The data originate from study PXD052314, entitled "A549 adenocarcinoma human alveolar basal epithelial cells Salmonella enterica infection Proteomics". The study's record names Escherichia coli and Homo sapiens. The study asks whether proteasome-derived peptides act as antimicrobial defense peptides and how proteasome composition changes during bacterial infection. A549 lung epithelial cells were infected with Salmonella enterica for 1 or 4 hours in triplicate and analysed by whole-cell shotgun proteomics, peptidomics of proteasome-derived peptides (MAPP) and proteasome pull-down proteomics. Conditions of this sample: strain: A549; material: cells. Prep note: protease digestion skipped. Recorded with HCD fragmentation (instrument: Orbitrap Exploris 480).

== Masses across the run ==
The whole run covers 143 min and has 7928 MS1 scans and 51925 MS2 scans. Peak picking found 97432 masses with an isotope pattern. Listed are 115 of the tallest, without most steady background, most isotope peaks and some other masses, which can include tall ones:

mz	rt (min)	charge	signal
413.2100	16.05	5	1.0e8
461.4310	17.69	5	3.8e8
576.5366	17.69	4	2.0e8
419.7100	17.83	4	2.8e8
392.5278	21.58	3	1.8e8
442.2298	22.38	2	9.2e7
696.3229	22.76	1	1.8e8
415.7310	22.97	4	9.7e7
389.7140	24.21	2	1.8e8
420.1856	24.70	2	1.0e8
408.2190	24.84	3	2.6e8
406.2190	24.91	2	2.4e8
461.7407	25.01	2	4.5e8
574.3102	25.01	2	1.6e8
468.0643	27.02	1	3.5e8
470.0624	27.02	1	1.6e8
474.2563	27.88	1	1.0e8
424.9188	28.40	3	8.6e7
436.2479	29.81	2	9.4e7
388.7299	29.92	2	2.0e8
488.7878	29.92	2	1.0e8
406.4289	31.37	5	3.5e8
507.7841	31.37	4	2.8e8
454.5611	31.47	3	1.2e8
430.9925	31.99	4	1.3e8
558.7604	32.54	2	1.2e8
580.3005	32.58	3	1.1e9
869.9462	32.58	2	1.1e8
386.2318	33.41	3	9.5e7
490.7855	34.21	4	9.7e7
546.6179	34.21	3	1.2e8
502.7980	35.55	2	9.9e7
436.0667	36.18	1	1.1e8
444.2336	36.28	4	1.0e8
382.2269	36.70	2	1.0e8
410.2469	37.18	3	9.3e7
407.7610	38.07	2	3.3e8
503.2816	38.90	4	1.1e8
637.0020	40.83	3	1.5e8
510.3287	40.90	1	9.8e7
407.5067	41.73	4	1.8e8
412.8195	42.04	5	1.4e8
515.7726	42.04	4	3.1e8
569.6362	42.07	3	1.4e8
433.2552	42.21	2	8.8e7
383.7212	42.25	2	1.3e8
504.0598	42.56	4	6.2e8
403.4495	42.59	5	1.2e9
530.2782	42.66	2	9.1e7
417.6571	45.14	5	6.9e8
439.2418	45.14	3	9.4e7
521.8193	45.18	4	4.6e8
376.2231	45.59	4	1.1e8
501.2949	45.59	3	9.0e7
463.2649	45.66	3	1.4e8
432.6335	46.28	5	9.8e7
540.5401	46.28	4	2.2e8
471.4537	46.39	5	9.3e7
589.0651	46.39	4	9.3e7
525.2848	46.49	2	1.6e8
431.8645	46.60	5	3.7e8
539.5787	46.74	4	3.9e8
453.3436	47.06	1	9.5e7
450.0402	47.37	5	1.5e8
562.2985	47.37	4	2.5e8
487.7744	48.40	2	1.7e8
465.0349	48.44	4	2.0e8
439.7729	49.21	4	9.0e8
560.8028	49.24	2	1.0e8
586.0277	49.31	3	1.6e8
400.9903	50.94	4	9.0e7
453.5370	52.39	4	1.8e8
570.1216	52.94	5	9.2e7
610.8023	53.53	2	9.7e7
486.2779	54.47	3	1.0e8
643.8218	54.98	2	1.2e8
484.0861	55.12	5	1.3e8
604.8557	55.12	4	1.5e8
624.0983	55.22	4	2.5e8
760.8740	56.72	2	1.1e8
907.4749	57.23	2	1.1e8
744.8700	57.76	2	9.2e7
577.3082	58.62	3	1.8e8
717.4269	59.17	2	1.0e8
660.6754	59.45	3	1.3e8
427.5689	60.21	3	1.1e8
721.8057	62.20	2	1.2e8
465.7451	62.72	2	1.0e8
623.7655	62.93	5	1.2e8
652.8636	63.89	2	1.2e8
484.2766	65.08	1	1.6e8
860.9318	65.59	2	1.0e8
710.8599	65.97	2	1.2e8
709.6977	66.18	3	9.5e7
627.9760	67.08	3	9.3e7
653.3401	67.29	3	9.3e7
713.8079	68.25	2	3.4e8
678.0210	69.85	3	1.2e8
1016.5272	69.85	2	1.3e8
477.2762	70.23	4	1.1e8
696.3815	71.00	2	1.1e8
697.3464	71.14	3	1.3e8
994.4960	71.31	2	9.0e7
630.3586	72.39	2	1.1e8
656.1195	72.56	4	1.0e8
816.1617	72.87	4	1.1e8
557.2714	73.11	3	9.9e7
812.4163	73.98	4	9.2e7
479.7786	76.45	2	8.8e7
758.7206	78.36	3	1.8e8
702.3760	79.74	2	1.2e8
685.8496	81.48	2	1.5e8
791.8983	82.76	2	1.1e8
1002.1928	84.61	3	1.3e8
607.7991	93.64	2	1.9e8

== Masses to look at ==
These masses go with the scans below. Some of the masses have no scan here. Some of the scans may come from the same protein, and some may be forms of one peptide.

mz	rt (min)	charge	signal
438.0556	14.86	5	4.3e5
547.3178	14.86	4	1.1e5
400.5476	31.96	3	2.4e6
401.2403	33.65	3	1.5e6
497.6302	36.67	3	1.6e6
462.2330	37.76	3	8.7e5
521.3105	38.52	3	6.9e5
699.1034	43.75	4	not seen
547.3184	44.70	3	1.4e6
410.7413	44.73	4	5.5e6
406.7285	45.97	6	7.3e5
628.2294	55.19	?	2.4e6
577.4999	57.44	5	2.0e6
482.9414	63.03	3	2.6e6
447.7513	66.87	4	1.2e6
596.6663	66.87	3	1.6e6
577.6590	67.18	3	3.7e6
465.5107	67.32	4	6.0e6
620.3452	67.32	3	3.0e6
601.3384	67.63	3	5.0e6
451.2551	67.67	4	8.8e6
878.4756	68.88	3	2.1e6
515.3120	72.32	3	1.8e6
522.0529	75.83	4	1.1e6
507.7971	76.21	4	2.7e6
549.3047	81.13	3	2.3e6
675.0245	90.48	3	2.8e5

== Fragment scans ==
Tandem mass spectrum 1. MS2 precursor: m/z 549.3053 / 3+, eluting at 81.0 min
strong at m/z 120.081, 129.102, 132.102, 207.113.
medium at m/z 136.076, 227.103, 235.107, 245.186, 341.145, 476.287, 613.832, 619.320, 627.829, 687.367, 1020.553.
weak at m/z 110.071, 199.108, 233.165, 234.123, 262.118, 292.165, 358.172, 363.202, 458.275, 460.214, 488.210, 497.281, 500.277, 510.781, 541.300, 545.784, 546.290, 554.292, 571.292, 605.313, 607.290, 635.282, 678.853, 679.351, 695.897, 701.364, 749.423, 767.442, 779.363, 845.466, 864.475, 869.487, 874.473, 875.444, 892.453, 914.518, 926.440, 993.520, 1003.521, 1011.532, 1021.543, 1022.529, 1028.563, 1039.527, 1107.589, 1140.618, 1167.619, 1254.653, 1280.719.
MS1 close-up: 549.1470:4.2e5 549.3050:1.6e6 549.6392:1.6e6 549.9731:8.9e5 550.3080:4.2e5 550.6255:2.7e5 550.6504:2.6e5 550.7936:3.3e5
Top candidate: AYKIKYPENFFLL
P(correct): 0.99
Close rivals: nothing close
Matched peaks: 120.081 [immonium F]; 132.102 [y1]; 136.076 [immonium Y]; 199.108 [PE-CO internal]; 207.113 [a2]; 227.103 [PE internal]; 234.123 [NF-CO internal]; 235.107 [b2]; 245.186 [y2]; 262.118 [NF internal]; 292.165 [YK internal]; 341.145 [PEN internal]; 363.202 [b3]; 458.275 [b4-H2O]; 476.287 [b4]; 488.210 [PENF internal]; 545.784 [b9-NH3²⁺]; 554.292 [b9²⁺]; 619.320 [b10-NH3²⁺]; 627.829 [b10²⁺]; 635.282 [PENFF internal]; 701.364 [b11²⁺]; 767.442 [b6]; 1107.589 [b9]; 1254.653 [b10]

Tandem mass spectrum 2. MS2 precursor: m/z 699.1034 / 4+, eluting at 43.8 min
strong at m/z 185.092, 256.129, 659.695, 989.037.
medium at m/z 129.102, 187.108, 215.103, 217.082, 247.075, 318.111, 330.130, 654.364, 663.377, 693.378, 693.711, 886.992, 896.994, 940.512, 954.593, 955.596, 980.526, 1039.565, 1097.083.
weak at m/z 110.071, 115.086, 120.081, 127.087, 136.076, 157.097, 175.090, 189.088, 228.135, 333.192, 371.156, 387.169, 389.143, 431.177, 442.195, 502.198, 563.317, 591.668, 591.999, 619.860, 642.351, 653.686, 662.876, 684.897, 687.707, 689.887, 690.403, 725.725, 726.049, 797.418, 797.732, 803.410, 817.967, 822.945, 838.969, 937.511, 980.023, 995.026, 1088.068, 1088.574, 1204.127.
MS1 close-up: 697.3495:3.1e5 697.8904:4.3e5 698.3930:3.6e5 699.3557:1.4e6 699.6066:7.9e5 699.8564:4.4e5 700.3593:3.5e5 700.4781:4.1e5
Top candidate: unassigned

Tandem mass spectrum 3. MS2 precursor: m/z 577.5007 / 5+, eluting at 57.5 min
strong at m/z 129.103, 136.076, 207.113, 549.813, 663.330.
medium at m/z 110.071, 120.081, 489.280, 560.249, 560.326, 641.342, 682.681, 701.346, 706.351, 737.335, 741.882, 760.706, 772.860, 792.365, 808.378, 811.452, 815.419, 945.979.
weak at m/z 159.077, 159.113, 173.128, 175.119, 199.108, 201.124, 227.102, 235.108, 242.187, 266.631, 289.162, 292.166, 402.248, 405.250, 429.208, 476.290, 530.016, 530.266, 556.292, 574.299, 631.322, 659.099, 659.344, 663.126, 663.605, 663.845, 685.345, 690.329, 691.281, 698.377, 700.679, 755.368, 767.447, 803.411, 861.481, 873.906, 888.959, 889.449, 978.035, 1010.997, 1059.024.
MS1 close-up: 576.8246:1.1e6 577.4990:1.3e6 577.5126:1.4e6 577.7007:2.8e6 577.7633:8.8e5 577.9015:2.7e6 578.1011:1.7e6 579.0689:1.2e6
Compared with scan 1, the neutral mass is about 1237.57 Da heavier. Recurring here: that scan's b2, b4 and b6.
Top candidate: AYKIKYPENFFLLRGNHECASINR
P(correct): 0.99
Close rivals: nothing close
Matched peaks: 110.071 [immonium H]; 120.081 [immonium F]; 136.076 [immonium Y]; 159.077 [AS internal]; 173.128 [SI-CO internal]; 175.119 [y1]; 199.108 [PE-CO internal]; 201.124 [SI internal]; 207.113 [a2]; 227.102 [PE internal]; 235.108 [b2]; 242.187 [KI internal]; 289.162 [y2]; 292.166 [YK internal]; 402.248 [y3]; 405.250 [YKI internal]; 476.290 [b4]; 489.280 [y4]; 663.330 [y6]; 685.345 [y12²⁺]; 706.351 [y18³⁺]; 741.882 [y13²⁺]; 760.706 [y19³⁺]; 767.447 [b6]; 792.365 [y7]; 803.411 [y20³⁺]; 815.419 [y14²⁺]; 888.959 [y15²⁺]; 945.979 [y16²⁺]; 978.035 [b16²⁺]; 1059.024 [y18²⁺]

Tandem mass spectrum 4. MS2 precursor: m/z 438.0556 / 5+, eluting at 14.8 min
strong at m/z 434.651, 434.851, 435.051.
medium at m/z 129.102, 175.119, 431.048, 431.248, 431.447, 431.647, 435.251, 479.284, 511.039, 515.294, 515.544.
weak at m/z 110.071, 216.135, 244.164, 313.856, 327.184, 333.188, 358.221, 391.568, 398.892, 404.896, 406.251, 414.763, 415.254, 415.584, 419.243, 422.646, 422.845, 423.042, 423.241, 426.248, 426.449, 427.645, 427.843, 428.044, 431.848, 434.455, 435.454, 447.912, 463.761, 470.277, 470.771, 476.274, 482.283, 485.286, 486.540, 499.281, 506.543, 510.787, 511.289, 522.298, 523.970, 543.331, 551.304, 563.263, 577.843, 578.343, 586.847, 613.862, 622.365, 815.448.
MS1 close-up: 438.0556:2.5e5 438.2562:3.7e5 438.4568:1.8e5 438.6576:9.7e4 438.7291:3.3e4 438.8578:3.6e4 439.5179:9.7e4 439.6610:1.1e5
Top candidate: KDRLSQSKASKELVERRR
P(correct): 0.99
Close rivals: nothing close
Matched peaks: 175.119 [y1]; 216.135 [a2]; 244.164 [y3²⁺]; 358.221 [y5²⁺]; 391.568 [y9³⁺]; 406.251 [y6-NH3²⁺]; 414.763 [y6²⁺]; 434.455 [p-H2O⁵⁺]; 434.651 [p-NH3⁵⁺]; 434.851 [p-NH3⁵⁺ iso1]; 435.051 [p-NH3⁵⁺ iso2]; 435.251 [p-NH3⁵⁺ iso3]; 463.761 [b8-NH3²⁺]; 470.277 [y7-H2O²⁺]; 470.771 [y7-NH3²⁺]; 479.284 [y7²⁺]; 485.286 [RLSQ internal]; 499.281 [b9-NH3²⁺]; 543.331 [y8²⁺]; 551.304 [b10²⁺]; 577.843 [y9-H2O²⁺]; 586.847 [y9²⁺]; 622.365 [y10²⁺]

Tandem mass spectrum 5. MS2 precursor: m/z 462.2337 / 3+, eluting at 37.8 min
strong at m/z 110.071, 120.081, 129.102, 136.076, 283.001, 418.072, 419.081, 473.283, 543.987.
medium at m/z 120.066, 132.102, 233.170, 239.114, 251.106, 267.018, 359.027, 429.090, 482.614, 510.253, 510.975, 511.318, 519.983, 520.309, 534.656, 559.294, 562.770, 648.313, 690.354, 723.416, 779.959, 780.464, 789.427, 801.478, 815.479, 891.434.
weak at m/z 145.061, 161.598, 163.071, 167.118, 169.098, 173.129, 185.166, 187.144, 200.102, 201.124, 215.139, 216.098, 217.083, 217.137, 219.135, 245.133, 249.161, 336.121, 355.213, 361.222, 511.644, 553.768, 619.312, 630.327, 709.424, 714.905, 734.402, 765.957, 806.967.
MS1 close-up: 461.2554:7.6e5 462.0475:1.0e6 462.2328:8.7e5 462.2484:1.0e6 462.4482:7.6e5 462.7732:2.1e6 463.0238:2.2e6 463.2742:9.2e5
Top candidate: FLGDYVDRGKQS
P(correct): 0.90
Close rivals: nothing close
Matched peaks: 120.081 [immonium F]; 136.076 [immonium Y]; 216.098 [y2-H2O]; 217.083 [y2-NH3]; 553.768 [y10-H2O²⁺]; 562.770 [y10²⁺]; 619.312 [y11²⁺]; 690.354 [y6]; 789.427 [y7]

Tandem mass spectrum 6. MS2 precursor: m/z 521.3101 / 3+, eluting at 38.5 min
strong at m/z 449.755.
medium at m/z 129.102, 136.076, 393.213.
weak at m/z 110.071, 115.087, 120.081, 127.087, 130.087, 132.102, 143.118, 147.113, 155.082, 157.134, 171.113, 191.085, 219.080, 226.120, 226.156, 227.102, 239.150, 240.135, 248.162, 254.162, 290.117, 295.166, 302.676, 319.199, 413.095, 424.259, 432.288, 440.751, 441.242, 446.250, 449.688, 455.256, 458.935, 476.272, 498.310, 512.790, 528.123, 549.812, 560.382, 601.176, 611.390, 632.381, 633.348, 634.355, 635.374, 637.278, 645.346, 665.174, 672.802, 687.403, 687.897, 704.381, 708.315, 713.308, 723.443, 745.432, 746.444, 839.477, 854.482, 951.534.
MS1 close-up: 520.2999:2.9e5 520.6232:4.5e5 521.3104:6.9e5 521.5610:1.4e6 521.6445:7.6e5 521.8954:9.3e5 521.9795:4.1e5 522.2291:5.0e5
Top candidate: AVQKAIPMYKIATK
P(correct): 0.99
Close rivals: nothing close
Matched peaks: 129.102 [y1-H2O]; 130.087 [y1-NH3]; 136.076 [immonium Y]; 143.118 [a2]; 147.113 [y1]; 171.113 [b2]; 248.162 [y2]; 319.199 [y3]; 432.288 [y4]; 476.272 [y8²⁺]; 498.310 [b5]; 560.382 [y5]; 611.390 [b6]; 632.381 [y11²⁺]; 633.348 [PMYKI internal]; 687.403 [y12-H2O²⁺]; 687.897 [y12-NH3²⁺]; 704.381 [PMYKIA internal]; 723.443 [y6]; 839.477 [b8]; 854.482 [y7]; 951.534 [y8]

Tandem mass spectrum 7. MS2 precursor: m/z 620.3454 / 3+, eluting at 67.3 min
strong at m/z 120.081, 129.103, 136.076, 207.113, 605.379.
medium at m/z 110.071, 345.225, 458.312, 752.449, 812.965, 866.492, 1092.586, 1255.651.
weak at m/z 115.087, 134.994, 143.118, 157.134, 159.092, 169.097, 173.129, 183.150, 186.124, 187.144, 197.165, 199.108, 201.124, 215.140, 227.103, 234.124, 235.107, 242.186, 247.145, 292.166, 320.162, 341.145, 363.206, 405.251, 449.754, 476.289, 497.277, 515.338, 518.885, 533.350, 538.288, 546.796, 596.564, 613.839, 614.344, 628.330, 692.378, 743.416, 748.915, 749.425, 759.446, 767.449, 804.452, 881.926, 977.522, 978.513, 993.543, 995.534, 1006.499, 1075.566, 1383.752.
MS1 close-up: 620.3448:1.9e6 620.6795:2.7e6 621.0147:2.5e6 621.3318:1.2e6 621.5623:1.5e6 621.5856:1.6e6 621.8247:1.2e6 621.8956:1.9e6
Against scan 1, this peptide measures about 213.12 Da heavier. The peaks in common include that scan's b2, b3, b4 and b6. Shifted by that mass: scan 1's y1 to 345.225 (y3 here), y2 to 458.312 (y4 here).
Top candidate: AYKIKYPENFFLLRG
P(correct): 0.99
Close rivals: nothing close
Matched peaks: 120.081 [immonium F]; 136.076 [immonium Y]; 199.108 [PE-CO internal]; 207.113 [a2]; 227.103 [PE internal]; 235.107 [b2]; 242.186 [KI internal]; 292.166 [YK internal]; 341.145 [PEN internal]; 345.225 [y3]; 363.206 [b3]; 405.251 [YKI internal]; 458.312 [y4]; 476.289 [b4]; 497.277 [b8²⁺]; 533.350 [YKIK internal]; 538.288 [y9-NH3²⁺]; 546.796 [y9²⁺]; 605.379 [y5]; 614.344 [p-H2O³⁺]; 628.330 [y10²⁺]; 692.378 [y11²⁺]; 748.915 [y12²⁺]; 752.449 [y6]; 767.449 [b6]; 804.452 [y13-NH3²⁺]; 812.965 [y13²⁺]; 866.492 [y7]; 977.522 [y8-H2O]; 978.513 [y8-NH3]; 993.543 [b8]; 995.534 [y8]; 1075.566 [y9-NH3]; 1092.586 [y9]; 1255.651 [y10]; 1383.752 [y11]

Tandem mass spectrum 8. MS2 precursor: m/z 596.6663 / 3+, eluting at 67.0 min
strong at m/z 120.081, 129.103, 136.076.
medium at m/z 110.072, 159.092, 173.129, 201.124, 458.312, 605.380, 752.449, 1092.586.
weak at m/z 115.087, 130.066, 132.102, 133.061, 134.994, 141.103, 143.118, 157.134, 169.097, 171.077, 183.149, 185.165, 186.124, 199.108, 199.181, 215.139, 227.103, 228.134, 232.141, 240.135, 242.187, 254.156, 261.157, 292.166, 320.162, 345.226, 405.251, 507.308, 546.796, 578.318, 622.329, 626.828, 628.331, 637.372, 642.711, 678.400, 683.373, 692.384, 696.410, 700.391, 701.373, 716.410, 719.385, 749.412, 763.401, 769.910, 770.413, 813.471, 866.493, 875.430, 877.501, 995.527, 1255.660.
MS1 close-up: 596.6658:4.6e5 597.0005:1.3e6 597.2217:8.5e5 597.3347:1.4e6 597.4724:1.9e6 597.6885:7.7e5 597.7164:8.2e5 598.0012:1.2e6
Compared with scan 7, the neutral mass is about 71.04 Da lighter. Shared peaks include scan 7's y6, y7, y8, y9, y9²⁺, y10, y10²⁺ and y11²⁺. Moved by the same mass: scan 7's b3 to 292.166 (b2 here), b4 to 405.251 (b3 here), b6 to 696.410 (b5 here).
Top candidate: YKIKYPENFFLLRG
P(correct): 0.99
Close rivals: nothing close
Matched peaks: 120.081 [immonium F]; 136.076 [immonium Y]; 199.108 [PE-CO internal]; 227.103 [PE internal]; 232.141 [y2]; 242.187 [KI internal]; 292.166 [b2]; 345.226 [y3]; 405.251 [b3]; 458.312 [y4]; 546.796 [y9²⁺]; 605.380 [y5]; 628.331 [y10²⁺]; 678.400 [b5-H2O]; 683.373 [y11-H2O²⁺]; 692.384 [y11²⁺]; 696.410 [b5]; 752.449 [y6]; 770.413 [b12-NH3²⁺]; 866.493 [y7]; 995.527 [y8]; 1092.586 [y9]; 1255.660 [y10]

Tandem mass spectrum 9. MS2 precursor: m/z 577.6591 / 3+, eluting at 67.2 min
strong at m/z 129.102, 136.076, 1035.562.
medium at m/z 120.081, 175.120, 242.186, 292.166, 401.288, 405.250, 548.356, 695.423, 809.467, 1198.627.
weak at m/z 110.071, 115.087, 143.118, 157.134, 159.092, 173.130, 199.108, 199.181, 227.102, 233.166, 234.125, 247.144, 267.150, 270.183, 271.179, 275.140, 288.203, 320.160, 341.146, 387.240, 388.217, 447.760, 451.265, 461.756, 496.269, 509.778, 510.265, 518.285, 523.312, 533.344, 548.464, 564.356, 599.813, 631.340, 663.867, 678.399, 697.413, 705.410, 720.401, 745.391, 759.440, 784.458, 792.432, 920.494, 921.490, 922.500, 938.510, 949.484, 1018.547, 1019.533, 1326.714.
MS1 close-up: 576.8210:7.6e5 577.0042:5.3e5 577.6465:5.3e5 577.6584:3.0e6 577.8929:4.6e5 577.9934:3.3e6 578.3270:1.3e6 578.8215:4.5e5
Against scan 8, this peptide measures about 57.02 Da lighter. The peaks in common include that scan's b2 and b3. Moved by the same mass: that scan's y2 to 175.120 (y1 here), y3 to 288.203 (y2 here), y4 to 401.288 (y3 here), y5 to 548.356 (y4 here), y6 to 695.423 (y5 here).
Top candidate: YKIKYPENFFLLR
P(correct): 0.99
Close rivals: nothing close
Matched peaks: 120.081 [immonium F]; 136.076 [immonium Y]; 175.120 [y1]; 199.108 [PE-CO internal]; 227.102 [PE internal]; 242.186 [KI internal]; 271.179 [y2-NH3]; 275.140 [b2-NH3]; 288.203 [y2]; 292.166 [b2]; 341.146 [PEN internal]; 387.240 [b3-H2O]; 401.288 [y3]; 405.250 [b3]; 461.756 [b7²⁺]; 510.265 [b8-NH3²⁺]; 518.285 [y8²⁺]; 533.344 [b4]; 548.356 [y4]; 599.813 [y9²⁺]; 663.867 [y10²⁺]; 678.399 [b5-H2O]; 695.423 [y5]; 720.401 [y11²⁺]; 784.458 [y12²⁺]; 809.467 [y6]; 920.494 [y7-H2O]; 921.490 [y7-NH3]; 922.500 [b7]; 938.510 [y7]; 1035.562 [y8]; 1198.627 [y9]; 1326.714 [y10]

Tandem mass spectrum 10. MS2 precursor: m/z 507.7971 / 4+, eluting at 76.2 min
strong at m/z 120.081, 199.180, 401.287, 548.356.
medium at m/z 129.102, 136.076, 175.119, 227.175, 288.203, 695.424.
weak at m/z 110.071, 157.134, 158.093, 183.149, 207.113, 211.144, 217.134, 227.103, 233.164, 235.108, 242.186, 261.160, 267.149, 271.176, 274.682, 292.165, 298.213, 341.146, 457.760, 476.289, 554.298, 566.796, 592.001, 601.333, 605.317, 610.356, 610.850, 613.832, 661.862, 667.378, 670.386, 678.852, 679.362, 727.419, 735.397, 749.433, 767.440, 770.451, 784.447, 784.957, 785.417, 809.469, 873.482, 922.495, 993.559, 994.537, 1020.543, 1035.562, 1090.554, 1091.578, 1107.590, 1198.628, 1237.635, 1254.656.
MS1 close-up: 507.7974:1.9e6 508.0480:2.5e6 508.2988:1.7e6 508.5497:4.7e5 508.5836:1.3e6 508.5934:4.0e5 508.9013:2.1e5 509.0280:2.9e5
Against scan 9, this peptide measures about 297.20 Da heavier. Shared peaks include scan 9's y2, y3, y4, y5, y6, y8, y9 and y12²⁺. Moved by the same mass, divided by the ion's charge: scan 9's b7²⁺ to 610.356 (b10²⁺ here).
Top candidate: LLAYKIKYPENFFLLR
P(correct): 0.99
Close rivals: nothing close
Matched peaks: 120.081 [immonium F]; 136.076 [immonium Y]; 158.093 [y1-NH3]; 175.119 [y1]; 199.180 [a2]; 207.113 [AY-CO internal]; 227.103 [PE internal]; 227.175 [b2]; 233.164 [FL-CO internal]; 235.108 [AY internal]; 242.186 [KI internal]; 261.160 [FL internal]; 271.176 [y2-NH3]; 274.682 [y4²⁺]; 288.203 [y2]; 292.165 [YK internal]; 298.213 [b3]; 341.146 [PEN internal]; 401.287 [y3]; 476.289 [LAYK internal]; 548.356 [y4]; 601.333 [y14³⁺]; 610.356 [b10²⁺]; 667.378 [b11²⁺]; 695.424 [y5]; 784.447 [y12²⁺]; 809.469 [y6]; 1035.562 [y8]; 1198.628 [y9]

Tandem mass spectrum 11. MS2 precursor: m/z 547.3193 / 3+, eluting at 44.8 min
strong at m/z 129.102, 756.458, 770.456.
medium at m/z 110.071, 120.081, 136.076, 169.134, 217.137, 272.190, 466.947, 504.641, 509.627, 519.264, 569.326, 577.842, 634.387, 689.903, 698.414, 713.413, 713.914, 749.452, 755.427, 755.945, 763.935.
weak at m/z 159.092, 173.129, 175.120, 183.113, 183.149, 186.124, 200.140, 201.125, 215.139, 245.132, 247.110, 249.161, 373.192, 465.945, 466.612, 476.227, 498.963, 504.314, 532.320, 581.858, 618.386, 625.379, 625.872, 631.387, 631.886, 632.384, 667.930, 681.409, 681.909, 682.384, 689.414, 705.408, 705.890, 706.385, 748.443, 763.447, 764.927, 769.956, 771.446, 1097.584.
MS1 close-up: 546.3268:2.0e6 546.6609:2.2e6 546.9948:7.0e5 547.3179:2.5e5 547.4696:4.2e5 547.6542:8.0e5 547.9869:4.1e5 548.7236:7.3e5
Top candidate: LMQLPTRQEIRVR
P(correct): 0.99
Close rivals: nothing close
Matched peaks: 175.120 [y1]; 217.137 [a2]; 245.132 [b2]; 272.190 [y4²⁺]; 373.192 [b3]; 465.945 [y11³⁺]; 509.627 [y12³⁺]; 569.326 [y9-NH3²⁺]; 577.842 [y9²⁺]; 625.379 [y10-H2O²⁺]; 625.872 [y10-NH3²⁺]; 634.387 [y10²⁺]; 689.414 [y11-H2O²⁺]; 689.903 [y11-NH3²⁺]; 698.414 [y11²⁺]; 755.427 [y12-NH3²⁺]; 763.935 [y12²⁺]; 1097.584 [b9]

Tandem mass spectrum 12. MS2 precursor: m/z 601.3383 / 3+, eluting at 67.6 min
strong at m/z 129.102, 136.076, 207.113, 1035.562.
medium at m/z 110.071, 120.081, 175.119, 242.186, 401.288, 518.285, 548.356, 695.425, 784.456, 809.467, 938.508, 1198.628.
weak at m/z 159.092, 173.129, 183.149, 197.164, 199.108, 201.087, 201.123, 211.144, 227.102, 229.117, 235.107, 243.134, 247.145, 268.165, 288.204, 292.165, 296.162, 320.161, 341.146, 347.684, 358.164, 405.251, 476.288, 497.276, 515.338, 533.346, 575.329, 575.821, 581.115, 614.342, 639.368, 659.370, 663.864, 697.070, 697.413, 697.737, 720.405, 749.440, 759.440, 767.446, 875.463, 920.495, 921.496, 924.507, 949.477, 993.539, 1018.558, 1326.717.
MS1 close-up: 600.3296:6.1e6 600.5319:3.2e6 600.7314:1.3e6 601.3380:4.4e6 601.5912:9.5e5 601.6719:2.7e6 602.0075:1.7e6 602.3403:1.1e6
Relative to scan 7, the neutral mass is about 57.02 Da lighter. The peaks in common include scan 7's b2, b4, b6, b8 and b8²⁺. Moved by the same mass: that scan's y3 to 288.204 (y2 here), y4 to 401.288 (y3 here), y5 to 548.356 (y4 here), y6 to 695.425 (y5 here), y7 to 809.467 (y6 here).
Top candidate: AYKIKYPENFFLLR
P(correct): 0.99
Close rivals: nothing close
Matched peaks: 120.081 [immonium F]; 136.076 [immonium Y]; 175.119 [y1]; 199.108 [PE-CO internal]; 207.113 [a2]; 227.102 [PE internal]; 235.107 [b2]; 242.186 [KI internal]; 288.204 [y2]; 292.165 [YK internal]; 341.146 [PEN internal]; 401.288 [y3]; 405.251 [YKI internal]; 476.288 [b4]; 497.276 [b8²⁺]; 518.285 [y8²⁺]; 533.346 [YKIK internal]; 548.356 [y4]; 663.864 [y10²⁺]; 695.425 [y5]; 720.405 [y11²⁺]; 749.440 [b6-H2O]; 767.446 [b6]; 784.456 [y12²⁺]; 809.467 [y6]; 920.495 [y7-H2O]; 938.508 [y7]; 993.539 [b8]; 1035.562 [y8]; 1198.628 [y9]; 1326.717 [y10]

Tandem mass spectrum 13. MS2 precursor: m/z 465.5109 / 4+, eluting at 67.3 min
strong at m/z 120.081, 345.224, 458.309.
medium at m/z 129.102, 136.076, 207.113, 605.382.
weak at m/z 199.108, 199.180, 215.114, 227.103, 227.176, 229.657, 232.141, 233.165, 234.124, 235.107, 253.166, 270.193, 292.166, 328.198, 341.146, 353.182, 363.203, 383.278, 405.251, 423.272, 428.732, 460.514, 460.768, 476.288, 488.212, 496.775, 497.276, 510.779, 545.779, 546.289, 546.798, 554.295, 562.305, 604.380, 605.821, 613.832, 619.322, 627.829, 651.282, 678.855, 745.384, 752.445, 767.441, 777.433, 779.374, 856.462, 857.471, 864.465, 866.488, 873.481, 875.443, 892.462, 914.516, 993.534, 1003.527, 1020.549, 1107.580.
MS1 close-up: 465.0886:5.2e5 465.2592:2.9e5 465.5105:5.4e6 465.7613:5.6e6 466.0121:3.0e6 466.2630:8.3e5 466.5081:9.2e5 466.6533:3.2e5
Same neutral mass as scan 7, at another charge and at about the same time. Shared peaks include scan 7's b8, b8²⁺, y3, y4, y5, y6, y7 and y9²⁺.
Top candidate: AYKIKYPENFFLLRG
P(correct): 0.99
Close rivals: nothing close
Matched peaks: 120.081 [immonium F]; 136.076 [immonium Y]; 199.108 [PE-CO internal]; 199.180 [LL-CO internal]; 207.113 [a2]; 215.114 [y2-NH3]; 227.103 [PE internal]; 227.176 [LL internal]; 229.657 [y4²⁺]; 232.141 [y2]; 235.107 [b2]; 270.193 [LR internal]; 292.166 [YK internal]; 328.198 [y3-NH3]; 341.146 [PEN internal]; 345.224 [y3]; 363.203 [b3]; 383.278 [LLR internal]; 405.251 [YKI internal]; 458.309 [y4]; 476.288 [b4]; 488.212 [PENF internal]; 497.276 [b8²⁺]; 545.779 [b9-NH3²⁺]; 546.798 [y9²⁺]; 554.295 [b9²⁺]; 604.380 [b5]; 605.382 [y5]; 619.322 [b10-NH3²⁺]; 627.829 [b10²⁺]; 752.445 [y6]; 767.441 [b6]; 866.488 [y7]; 993.534 [b8]; 1107.580 [b9]

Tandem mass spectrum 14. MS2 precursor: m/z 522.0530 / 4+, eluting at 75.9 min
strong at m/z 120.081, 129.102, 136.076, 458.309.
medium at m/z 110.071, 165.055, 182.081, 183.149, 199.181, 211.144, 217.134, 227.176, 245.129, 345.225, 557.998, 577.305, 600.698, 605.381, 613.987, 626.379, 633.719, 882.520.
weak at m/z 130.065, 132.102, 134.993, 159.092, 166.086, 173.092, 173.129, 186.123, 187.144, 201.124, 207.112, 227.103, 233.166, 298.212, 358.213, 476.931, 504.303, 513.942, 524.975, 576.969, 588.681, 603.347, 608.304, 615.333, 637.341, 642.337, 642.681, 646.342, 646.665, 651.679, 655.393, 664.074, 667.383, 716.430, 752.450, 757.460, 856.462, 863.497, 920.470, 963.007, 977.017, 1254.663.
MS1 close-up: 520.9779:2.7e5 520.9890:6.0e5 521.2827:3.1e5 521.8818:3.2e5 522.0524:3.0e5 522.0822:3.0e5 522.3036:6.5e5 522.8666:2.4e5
Relative to scan 10, the neutral mass is about 57.02 Da heavier. Recurring here: scan 10's b2, b3 and b11²⁺. Moved by the same mass: that scan's y2 to 345.225 (y3 here), y3 to 458.309 (y4 here), y4 to 605.381 (y5 here), y5 to 752.450 (y6 here).
Top candidate: LLAYKIKYPENFFLLRG
P(correct): 0.90
Close rivals: nothing close
Matched peaks: 120.081 [immonium F]; 136.076 [immonium Y]; 199.181 [a2]; 227.176 [b2]; 298.212 [b3]; 345.225 [y3]; 458.309 [y4]; 605.381 [y5]; 667.383 [b11²⁺]; 752.450 [y6]

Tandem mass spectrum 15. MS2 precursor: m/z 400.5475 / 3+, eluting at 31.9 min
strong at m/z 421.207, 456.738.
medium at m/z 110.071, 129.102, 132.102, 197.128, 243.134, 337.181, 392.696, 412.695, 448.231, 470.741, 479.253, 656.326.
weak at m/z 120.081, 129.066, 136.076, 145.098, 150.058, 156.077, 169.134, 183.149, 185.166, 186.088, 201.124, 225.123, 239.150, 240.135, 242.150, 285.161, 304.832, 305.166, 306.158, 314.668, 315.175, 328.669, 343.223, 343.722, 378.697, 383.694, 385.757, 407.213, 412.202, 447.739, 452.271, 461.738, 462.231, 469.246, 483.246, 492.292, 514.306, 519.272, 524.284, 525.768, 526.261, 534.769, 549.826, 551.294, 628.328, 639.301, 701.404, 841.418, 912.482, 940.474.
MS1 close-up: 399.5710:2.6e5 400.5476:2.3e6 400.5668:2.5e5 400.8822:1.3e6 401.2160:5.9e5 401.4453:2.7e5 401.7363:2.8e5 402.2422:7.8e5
Top candidate: QRFSHQGVQL
P(correct): 0.99
Close rivals: nothing close
Matched peaks: 110.071 [immonium H]; 120.081 [immonium F]; 132.102 [y1]; 186.088 [QG internal]; 242.150 [y2-H2O]; 243.134 [y2-NH3]; 328.669 [b5²⁺]; 383.694 [b6-H2O²⁺]; 392.696 [b6²⁺]; 412.202 [b7-H2O²⁺]; 412.695 [b7-NH3²⁺]; 421.207 [b7²⁺]; 461.738 [b8-H2O²⁺]; 462.231 [b8-NH3²⁺]; 470.741 [b8²⁺]; 519.272 [b4]; 525.768 [b9-H2O²⁺]; 526.261 [b9-NH3²⁺]; 534.769 [b9²⁺]; 628.328 [a5]; 639.301 [b5-NH3]; 656.326 [b5]; 912.482 [a8]; 940.474 [b8]

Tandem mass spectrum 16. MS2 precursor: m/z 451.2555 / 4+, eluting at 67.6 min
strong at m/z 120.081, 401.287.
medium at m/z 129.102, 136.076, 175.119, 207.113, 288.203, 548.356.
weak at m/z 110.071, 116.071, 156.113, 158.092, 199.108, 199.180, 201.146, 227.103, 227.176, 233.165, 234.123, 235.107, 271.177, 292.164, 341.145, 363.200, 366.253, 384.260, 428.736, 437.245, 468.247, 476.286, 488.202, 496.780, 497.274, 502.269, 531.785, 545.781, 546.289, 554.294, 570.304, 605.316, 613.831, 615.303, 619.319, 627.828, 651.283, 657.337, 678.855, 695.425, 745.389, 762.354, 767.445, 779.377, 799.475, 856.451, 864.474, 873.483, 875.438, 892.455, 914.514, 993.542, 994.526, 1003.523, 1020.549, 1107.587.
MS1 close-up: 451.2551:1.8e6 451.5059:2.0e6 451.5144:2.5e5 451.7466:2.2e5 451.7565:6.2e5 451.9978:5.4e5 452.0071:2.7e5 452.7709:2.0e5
The same neutral mass as scan 12, in a different charge state and at about the same time. Shared peaks include that scan's b6, b8, b8²⁺, y1, y2, y3, y4 and y5.
Top candidate: AYKIKYPENFFLLR
P(correct): 0.99
Close rivals: nothing close
Matched peaks: 120.081 [immonium F]; 136.076 [immonium Y]; 158.092 [y1-NH3]; 175.119 [y1]; 199.108 [PE-CO internal]; 199.180 [LL-CO internal]; 201.146 [y3²⁺]; 207.113 [a2]; 227.103 [PE internal]; 227.176 [LL internal]; 235.107 [b2]; 271.177 [y2-NH3]; 288.203 [y2]; 292.164 [YK internal]; 341.145 [PEN internal]; 363.200 [b3]; 384.260 [y3-NH3]; 401.287 [y3]; 476.286 [b4]; 497.274 [b8²⁺]; 545.781 [b9-NH3²⁺]; 548.356 [y4]; 554.294 [b9²⁺]; 619.319 [b10-NH3²⁺]; 627.828 [b10²⁺]; 695.425 [y5]; 767.445 [b6]; 993.542 [b8]; 1107.587 [b9]

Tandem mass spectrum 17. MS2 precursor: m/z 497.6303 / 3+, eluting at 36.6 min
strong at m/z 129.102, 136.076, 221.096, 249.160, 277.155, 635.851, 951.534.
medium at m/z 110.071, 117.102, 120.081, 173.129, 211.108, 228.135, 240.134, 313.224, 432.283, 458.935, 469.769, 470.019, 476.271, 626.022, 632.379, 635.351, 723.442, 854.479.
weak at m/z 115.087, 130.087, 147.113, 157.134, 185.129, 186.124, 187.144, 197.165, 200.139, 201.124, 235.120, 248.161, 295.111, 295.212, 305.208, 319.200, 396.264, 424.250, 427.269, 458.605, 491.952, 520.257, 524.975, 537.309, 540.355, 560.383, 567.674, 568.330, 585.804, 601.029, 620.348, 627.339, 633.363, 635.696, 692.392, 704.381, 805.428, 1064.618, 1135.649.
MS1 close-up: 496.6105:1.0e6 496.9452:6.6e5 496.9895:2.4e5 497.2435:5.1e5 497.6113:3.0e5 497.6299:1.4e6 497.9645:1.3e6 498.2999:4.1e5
Relative to scan 6, the neutral mass is about 71.04 Da lighter. Shared peaks include that scan's y3, y4, y5, y6, y7, y8, y8²⁺ and y11²⁺. Shifted by that mass: scan 6's b5 to 427.269 (b4 here), b6 to 540.355 (b5 here).
Top candidate: VQKAIPMYKIATK
P(correct): 0.99
Close rivals: nothing close
Matched peaks: 129.102 [y1-H2O]; 130.087 [y1-NH3]; 136.076 [immonium Y]; 147.113 [y1]; 200.139 [a2]; 211.108 [b2-NH3]; 228.135 [b2]; 248.161 [y2]; 313.224 [KAI internal]; 319.200 [y3]; 427.269 [b4]; 432.283 [y4]; 476.271 [y8²⁺]; 491.952 [p-NH3³⁺]; 520.257 [PMYK internal]; 540.355 [b5]; 560.383 [y5]; 568.330 [y10²⁺]; 632.379 [y11²⁺]; 704.381 [PMYKIA internal]; 723.442 [y6]; 854.479 [y7]; 951.534 [y8]; 1064.618 [y9]; 1135.649 [y10]

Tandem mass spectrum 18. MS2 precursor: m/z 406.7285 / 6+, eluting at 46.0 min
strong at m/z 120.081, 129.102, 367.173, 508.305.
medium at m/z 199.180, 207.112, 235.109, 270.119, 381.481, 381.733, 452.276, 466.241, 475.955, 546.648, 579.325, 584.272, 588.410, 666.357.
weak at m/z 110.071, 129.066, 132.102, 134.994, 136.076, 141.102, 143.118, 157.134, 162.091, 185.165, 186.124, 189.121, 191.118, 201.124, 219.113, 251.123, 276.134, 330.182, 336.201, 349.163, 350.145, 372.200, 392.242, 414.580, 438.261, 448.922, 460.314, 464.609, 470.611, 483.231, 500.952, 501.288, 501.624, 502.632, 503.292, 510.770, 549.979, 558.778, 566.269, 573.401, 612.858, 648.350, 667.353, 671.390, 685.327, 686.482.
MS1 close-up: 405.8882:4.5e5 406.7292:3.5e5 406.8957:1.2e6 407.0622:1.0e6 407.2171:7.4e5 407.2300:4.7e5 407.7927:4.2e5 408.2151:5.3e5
Top candidate: no confident match

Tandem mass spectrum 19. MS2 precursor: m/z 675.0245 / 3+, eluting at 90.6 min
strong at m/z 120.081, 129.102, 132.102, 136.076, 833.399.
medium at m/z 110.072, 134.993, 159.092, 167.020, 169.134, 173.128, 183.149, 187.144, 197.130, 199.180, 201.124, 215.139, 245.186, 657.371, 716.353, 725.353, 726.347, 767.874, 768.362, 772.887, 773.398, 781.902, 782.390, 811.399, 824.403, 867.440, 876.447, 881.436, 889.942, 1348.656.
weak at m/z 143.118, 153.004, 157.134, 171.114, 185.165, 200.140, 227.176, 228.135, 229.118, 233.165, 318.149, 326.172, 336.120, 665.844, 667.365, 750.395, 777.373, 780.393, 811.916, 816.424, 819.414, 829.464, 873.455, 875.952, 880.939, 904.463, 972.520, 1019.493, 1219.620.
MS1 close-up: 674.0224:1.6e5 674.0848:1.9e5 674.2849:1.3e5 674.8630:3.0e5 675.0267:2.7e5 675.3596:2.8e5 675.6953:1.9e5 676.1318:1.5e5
Top candidate: GDYVDRGKQSLETICLLL
P(correct): 0.99
Close rivals: nothing close
Matched peaks: 132.102 [y1]; 136.076 [immonium Y]; 227.176 [y2-H2O]; 245.186 [y2]; 318.149 [TIC internal]; 336.120 [b3]; 716.353 [b13-H2O²⁺]; 725.353 [b13²⁺]; 772.887 [b14-H2O²⁺]; 781.902 [b14²⁺]; 824.403 [b15-H2O²⁺]; 833.399 [b15²⁺]; 880.939 [b16-H2O²⁺]; 881.436 [b16-NH3²⁺]; 889.942 [b16²⁺]; 1019.493 [b9]; 1219.620 [b11]; 1348.656 [b12]

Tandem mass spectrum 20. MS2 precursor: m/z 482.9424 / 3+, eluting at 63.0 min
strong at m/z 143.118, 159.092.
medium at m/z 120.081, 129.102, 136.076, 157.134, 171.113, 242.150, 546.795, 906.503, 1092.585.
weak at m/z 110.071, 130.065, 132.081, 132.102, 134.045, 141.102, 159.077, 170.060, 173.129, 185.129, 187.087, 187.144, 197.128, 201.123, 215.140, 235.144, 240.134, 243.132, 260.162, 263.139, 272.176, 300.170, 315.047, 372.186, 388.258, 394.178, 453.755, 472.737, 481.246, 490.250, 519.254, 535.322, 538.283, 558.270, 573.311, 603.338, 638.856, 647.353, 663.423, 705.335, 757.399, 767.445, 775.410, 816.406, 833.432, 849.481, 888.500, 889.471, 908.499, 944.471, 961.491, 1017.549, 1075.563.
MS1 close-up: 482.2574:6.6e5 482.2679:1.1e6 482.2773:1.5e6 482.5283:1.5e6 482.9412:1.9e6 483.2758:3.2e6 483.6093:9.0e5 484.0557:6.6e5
Top candidate: GIALWGGEKFKQI
P(correct): 0.99
Close rivals: nothing close
Matched peaks: 120.081 [immonium F]; 132.102 [y1]; 143.118 [a2]; 157.134 [IA-CO internal]; 159.092 [immonium W]; 171.113 [b2]; 185.129 [IA internal]; 242.150 [b3]; 243.132 [y2-NH3]; 260.162 [y2]; 272.176 [LW-CO internal]; 300.170 [LW internal]; 372.186 [GGEK internal]; 388.258 [y3]; 453.755 [y8²⁺]; 535.322 [y4]; 538.283 [y9-NH3²⁺]; 546.795 [y9²⁺]; 603.338 [y10²⁺]; 638.856 [y11²⁺]; 663.423 [y5]; 849.481 [y7]; 888.500 [y8-H2O]; 889.471 [y8-NH3]; 906.503 [y8]; 1075.563 [y9-NH3]; 1092.585 [y9]

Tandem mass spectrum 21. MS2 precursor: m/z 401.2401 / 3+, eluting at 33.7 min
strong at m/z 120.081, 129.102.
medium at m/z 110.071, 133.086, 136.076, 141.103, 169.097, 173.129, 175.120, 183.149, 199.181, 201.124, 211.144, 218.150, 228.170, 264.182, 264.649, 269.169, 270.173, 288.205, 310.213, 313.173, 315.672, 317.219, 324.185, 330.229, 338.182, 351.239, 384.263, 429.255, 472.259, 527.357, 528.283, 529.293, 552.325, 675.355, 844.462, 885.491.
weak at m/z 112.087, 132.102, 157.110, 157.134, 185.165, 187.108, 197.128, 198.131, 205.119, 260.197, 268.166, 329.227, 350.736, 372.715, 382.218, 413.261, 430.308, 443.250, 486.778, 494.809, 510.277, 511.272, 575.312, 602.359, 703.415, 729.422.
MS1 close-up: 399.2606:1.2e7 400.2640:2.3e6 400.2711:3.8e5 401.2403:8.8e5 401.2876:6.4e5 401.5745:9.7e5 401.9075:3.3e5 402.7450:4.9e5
Top candidate: RKQDFPLVKA
P(correct): 0.99
Close rivals: nothing close
Matched peaks: 112.087 [immonium R-NH3]; 120.081 [immonium F]; 198.131 [b3-H2O²⁺]; 201.124 [y2-NH3]; 218.150 [y2]; 264.182 [y5²⁺]; 264.649 [b4²⁺]; 310.213 [PLV internal]; 317.219 [y3]; 338.182 [b5²⁺]; 413.261 [b3]; 430.308 [y4]; 443.250 [b7²⁺]; 510.277 [b4-H2O]; 527.357 [y5]; 528.283 [b4]; 675.355 [b5]; 885.491 [b7]

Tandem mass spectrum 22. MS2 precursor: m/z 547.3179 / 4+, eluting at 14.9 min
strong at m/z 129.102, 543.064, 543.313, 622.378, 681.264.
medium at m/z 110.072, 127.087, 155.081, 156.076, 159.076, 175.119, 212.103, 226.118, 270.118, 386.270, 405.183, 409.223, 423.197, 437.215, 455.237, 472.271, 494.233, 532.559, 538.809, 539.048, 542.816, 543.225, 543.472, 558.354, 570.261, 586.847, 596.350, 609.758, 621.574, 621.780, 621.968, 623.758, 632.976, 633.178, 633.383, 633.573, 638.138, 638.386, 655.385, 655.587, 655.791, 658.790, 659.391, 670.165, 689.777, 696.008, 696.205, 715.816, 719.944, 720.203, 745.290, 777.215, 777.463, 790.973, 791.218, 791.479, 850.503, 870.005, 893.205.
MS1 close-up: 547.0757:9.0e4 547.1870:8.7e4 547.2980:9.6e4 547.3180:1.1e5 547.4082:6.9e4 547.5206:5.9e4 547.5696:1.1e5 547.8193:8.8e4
Top candidate: KDRLSQSKASKELVERRR
P(correct): 0.60
Close rivals: nothing close
Matched peaks: 175.119 [y1]; 226.118 [b2-H2O]; 472.271 [b8²⁺]; 542.816 [p-H2O⁴⁺]; 543.064 [p-NH3⁴⁺]; 543.313 [p-NH3⁴⁺ iso1]; 586.847 [y9²⁺]; 596.350 [y15³⁺]

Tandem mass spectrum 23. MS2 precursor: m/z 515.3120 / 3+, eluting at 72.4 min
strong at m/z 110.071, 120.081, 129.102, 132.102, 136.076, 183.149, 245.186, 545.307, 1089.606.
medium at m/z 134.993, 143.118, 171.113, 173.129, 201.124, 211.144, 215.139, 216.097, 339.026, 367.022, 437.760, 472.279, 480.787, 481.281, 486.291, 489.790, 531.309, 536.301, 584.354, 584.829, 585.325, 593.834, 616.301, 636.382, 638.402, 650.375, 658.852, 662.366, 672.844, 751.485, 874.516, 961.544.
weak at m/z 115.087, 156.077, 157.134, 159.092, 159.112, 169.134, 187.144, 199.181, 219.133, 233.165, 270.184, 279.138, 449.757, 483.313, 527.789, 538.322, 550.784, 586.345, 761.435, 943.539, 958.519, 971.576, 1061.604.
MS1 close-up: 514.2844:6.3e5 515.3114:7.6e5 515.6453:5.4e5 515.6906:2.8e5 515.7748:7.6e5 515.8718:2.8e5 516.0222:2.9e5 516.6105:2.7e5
Top candidate: KSREIFLSQPILL
P(correct): 0.99
Close rivals: nothing close
Matched peaks: 120.081 [immonium F]; 132.102 [y1]; 173.129 [LS-CO internal]; 183.149 [PI-CO internal]; 201.124 [LS internal]; 211.144 [PI internal]; 216.097 [SQ internal]; 245.186 [y2]; 437.760 [b7²⁺]; 481.281 [b8²⁺]; 536.301 [b9-H2O²⁺]; 545.307 [b9²⁺]; 584.829 [b10-H2O²⁺]; 585.325 [b10-NH3²⁺]; 593.834 [b10²⁺]; 650.375 [b11²⁺]; 761.435 [b6]; 874.516 [b7]; 943.539 [b8-H2O]; 961.544 [b8]; 1061.604 [a9]; 1089.606 [b9]

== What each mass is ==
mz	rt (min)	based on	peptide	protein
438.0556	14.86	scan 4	KDRLSQSKASKELVERRR	EIF3B
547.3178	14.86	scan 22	KDRLSQSKASKELVERRR (uncertain)	EIF3B, if the peptide is right
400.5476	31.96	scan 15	QRFSHQGVQL	EIF3B
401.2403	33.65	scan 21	RKQDFPLVKA	ATP6V1E1
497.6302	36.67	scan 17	VQKAIPMYKIATK	ATP6V1E1
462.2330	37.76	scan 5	FLGDYVDRGKQS	PPP1CA (or a close relative)
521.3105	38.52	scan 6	AVQKAIPMYKIATK	ATP6V1E1
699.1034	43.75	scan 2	unknown	-
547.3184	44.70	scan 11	LMQLPTRQEIRVR	EIF3B
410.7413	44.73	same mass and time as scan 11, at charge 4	LMQLPTRQEIRVR	EIF3B
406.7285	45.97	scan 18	unknown	-
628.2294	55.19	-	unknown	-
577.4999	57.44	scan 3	AYKIKYPENFFLLRGNHECASINR	PPP1CA (or a close relative)
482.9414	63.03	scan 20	GIALWGGEKFKQI	EIF3B
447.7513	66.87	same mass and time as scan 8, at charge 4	YKIKYPENFFLLRG	PPP1CA (or a close relative)
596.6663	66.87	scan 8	YKIKYPENFFLLRG	PPP1CA (or a close relative)
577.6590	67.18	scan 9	YKIKYPENFFLLR	PPP1CA (or a close relative)
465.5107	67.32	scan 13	AYKIKYPENFFLLRG	PPP1CA (or a close relative)
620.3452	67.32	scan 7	AYKIKYPENFFLLRG	PPP1CA (or a close relative)
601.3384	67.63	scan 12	AYKIKYPENFFLLR	PPP1CA (or a close relative)
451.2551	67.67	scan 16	AYKIKYPENFFLLR	PPP1CA (or a close relative)
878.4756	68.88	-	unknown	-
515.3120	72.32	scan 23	KSREIFLSQPILL	PPP1CA (or a close relative)
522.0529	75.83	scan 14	LLAYKIKYPENFFLLRG	PPP1CA (or a close relative)
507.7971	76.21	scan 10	LLAYKIKYPENFFLLR	PPP1CA (or a close relative)
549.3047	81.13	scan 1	AYKIKYPENFFLL	PPP1CA (or a close relative)
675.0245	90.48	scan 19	GDYVDRGKQSLETICLLL	PPP1CA (or a close relative)

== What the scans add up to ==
- Scans 1, 3, 5, 7, 8, 9, 10, 12, 13, 14, 16, 19 and 23: 11 peptides of Serine/threonine-protein phosphatase PP1-alpha catalytic subunit (PPP1CA, P62136). These scans cover residues 41-53 and 89-132 of its 330 residues. Each could also come from a close relative.
- Scans 4, 11, 15 and 20: 4 peptides of Eukaryotic translation initiation factor 3 subunit B (EIF3B, P55884). These scans cover residues 356-378, 495-507 and 734-751 of its 814 residues. Scan 22 may belong here too.
- Scans 6, 17 and 21: 3 peptides of V-type proton ATPase subunit E 1 (ATP6V1E1, P36543). These scans cover residues 137-160 of its 226 residues.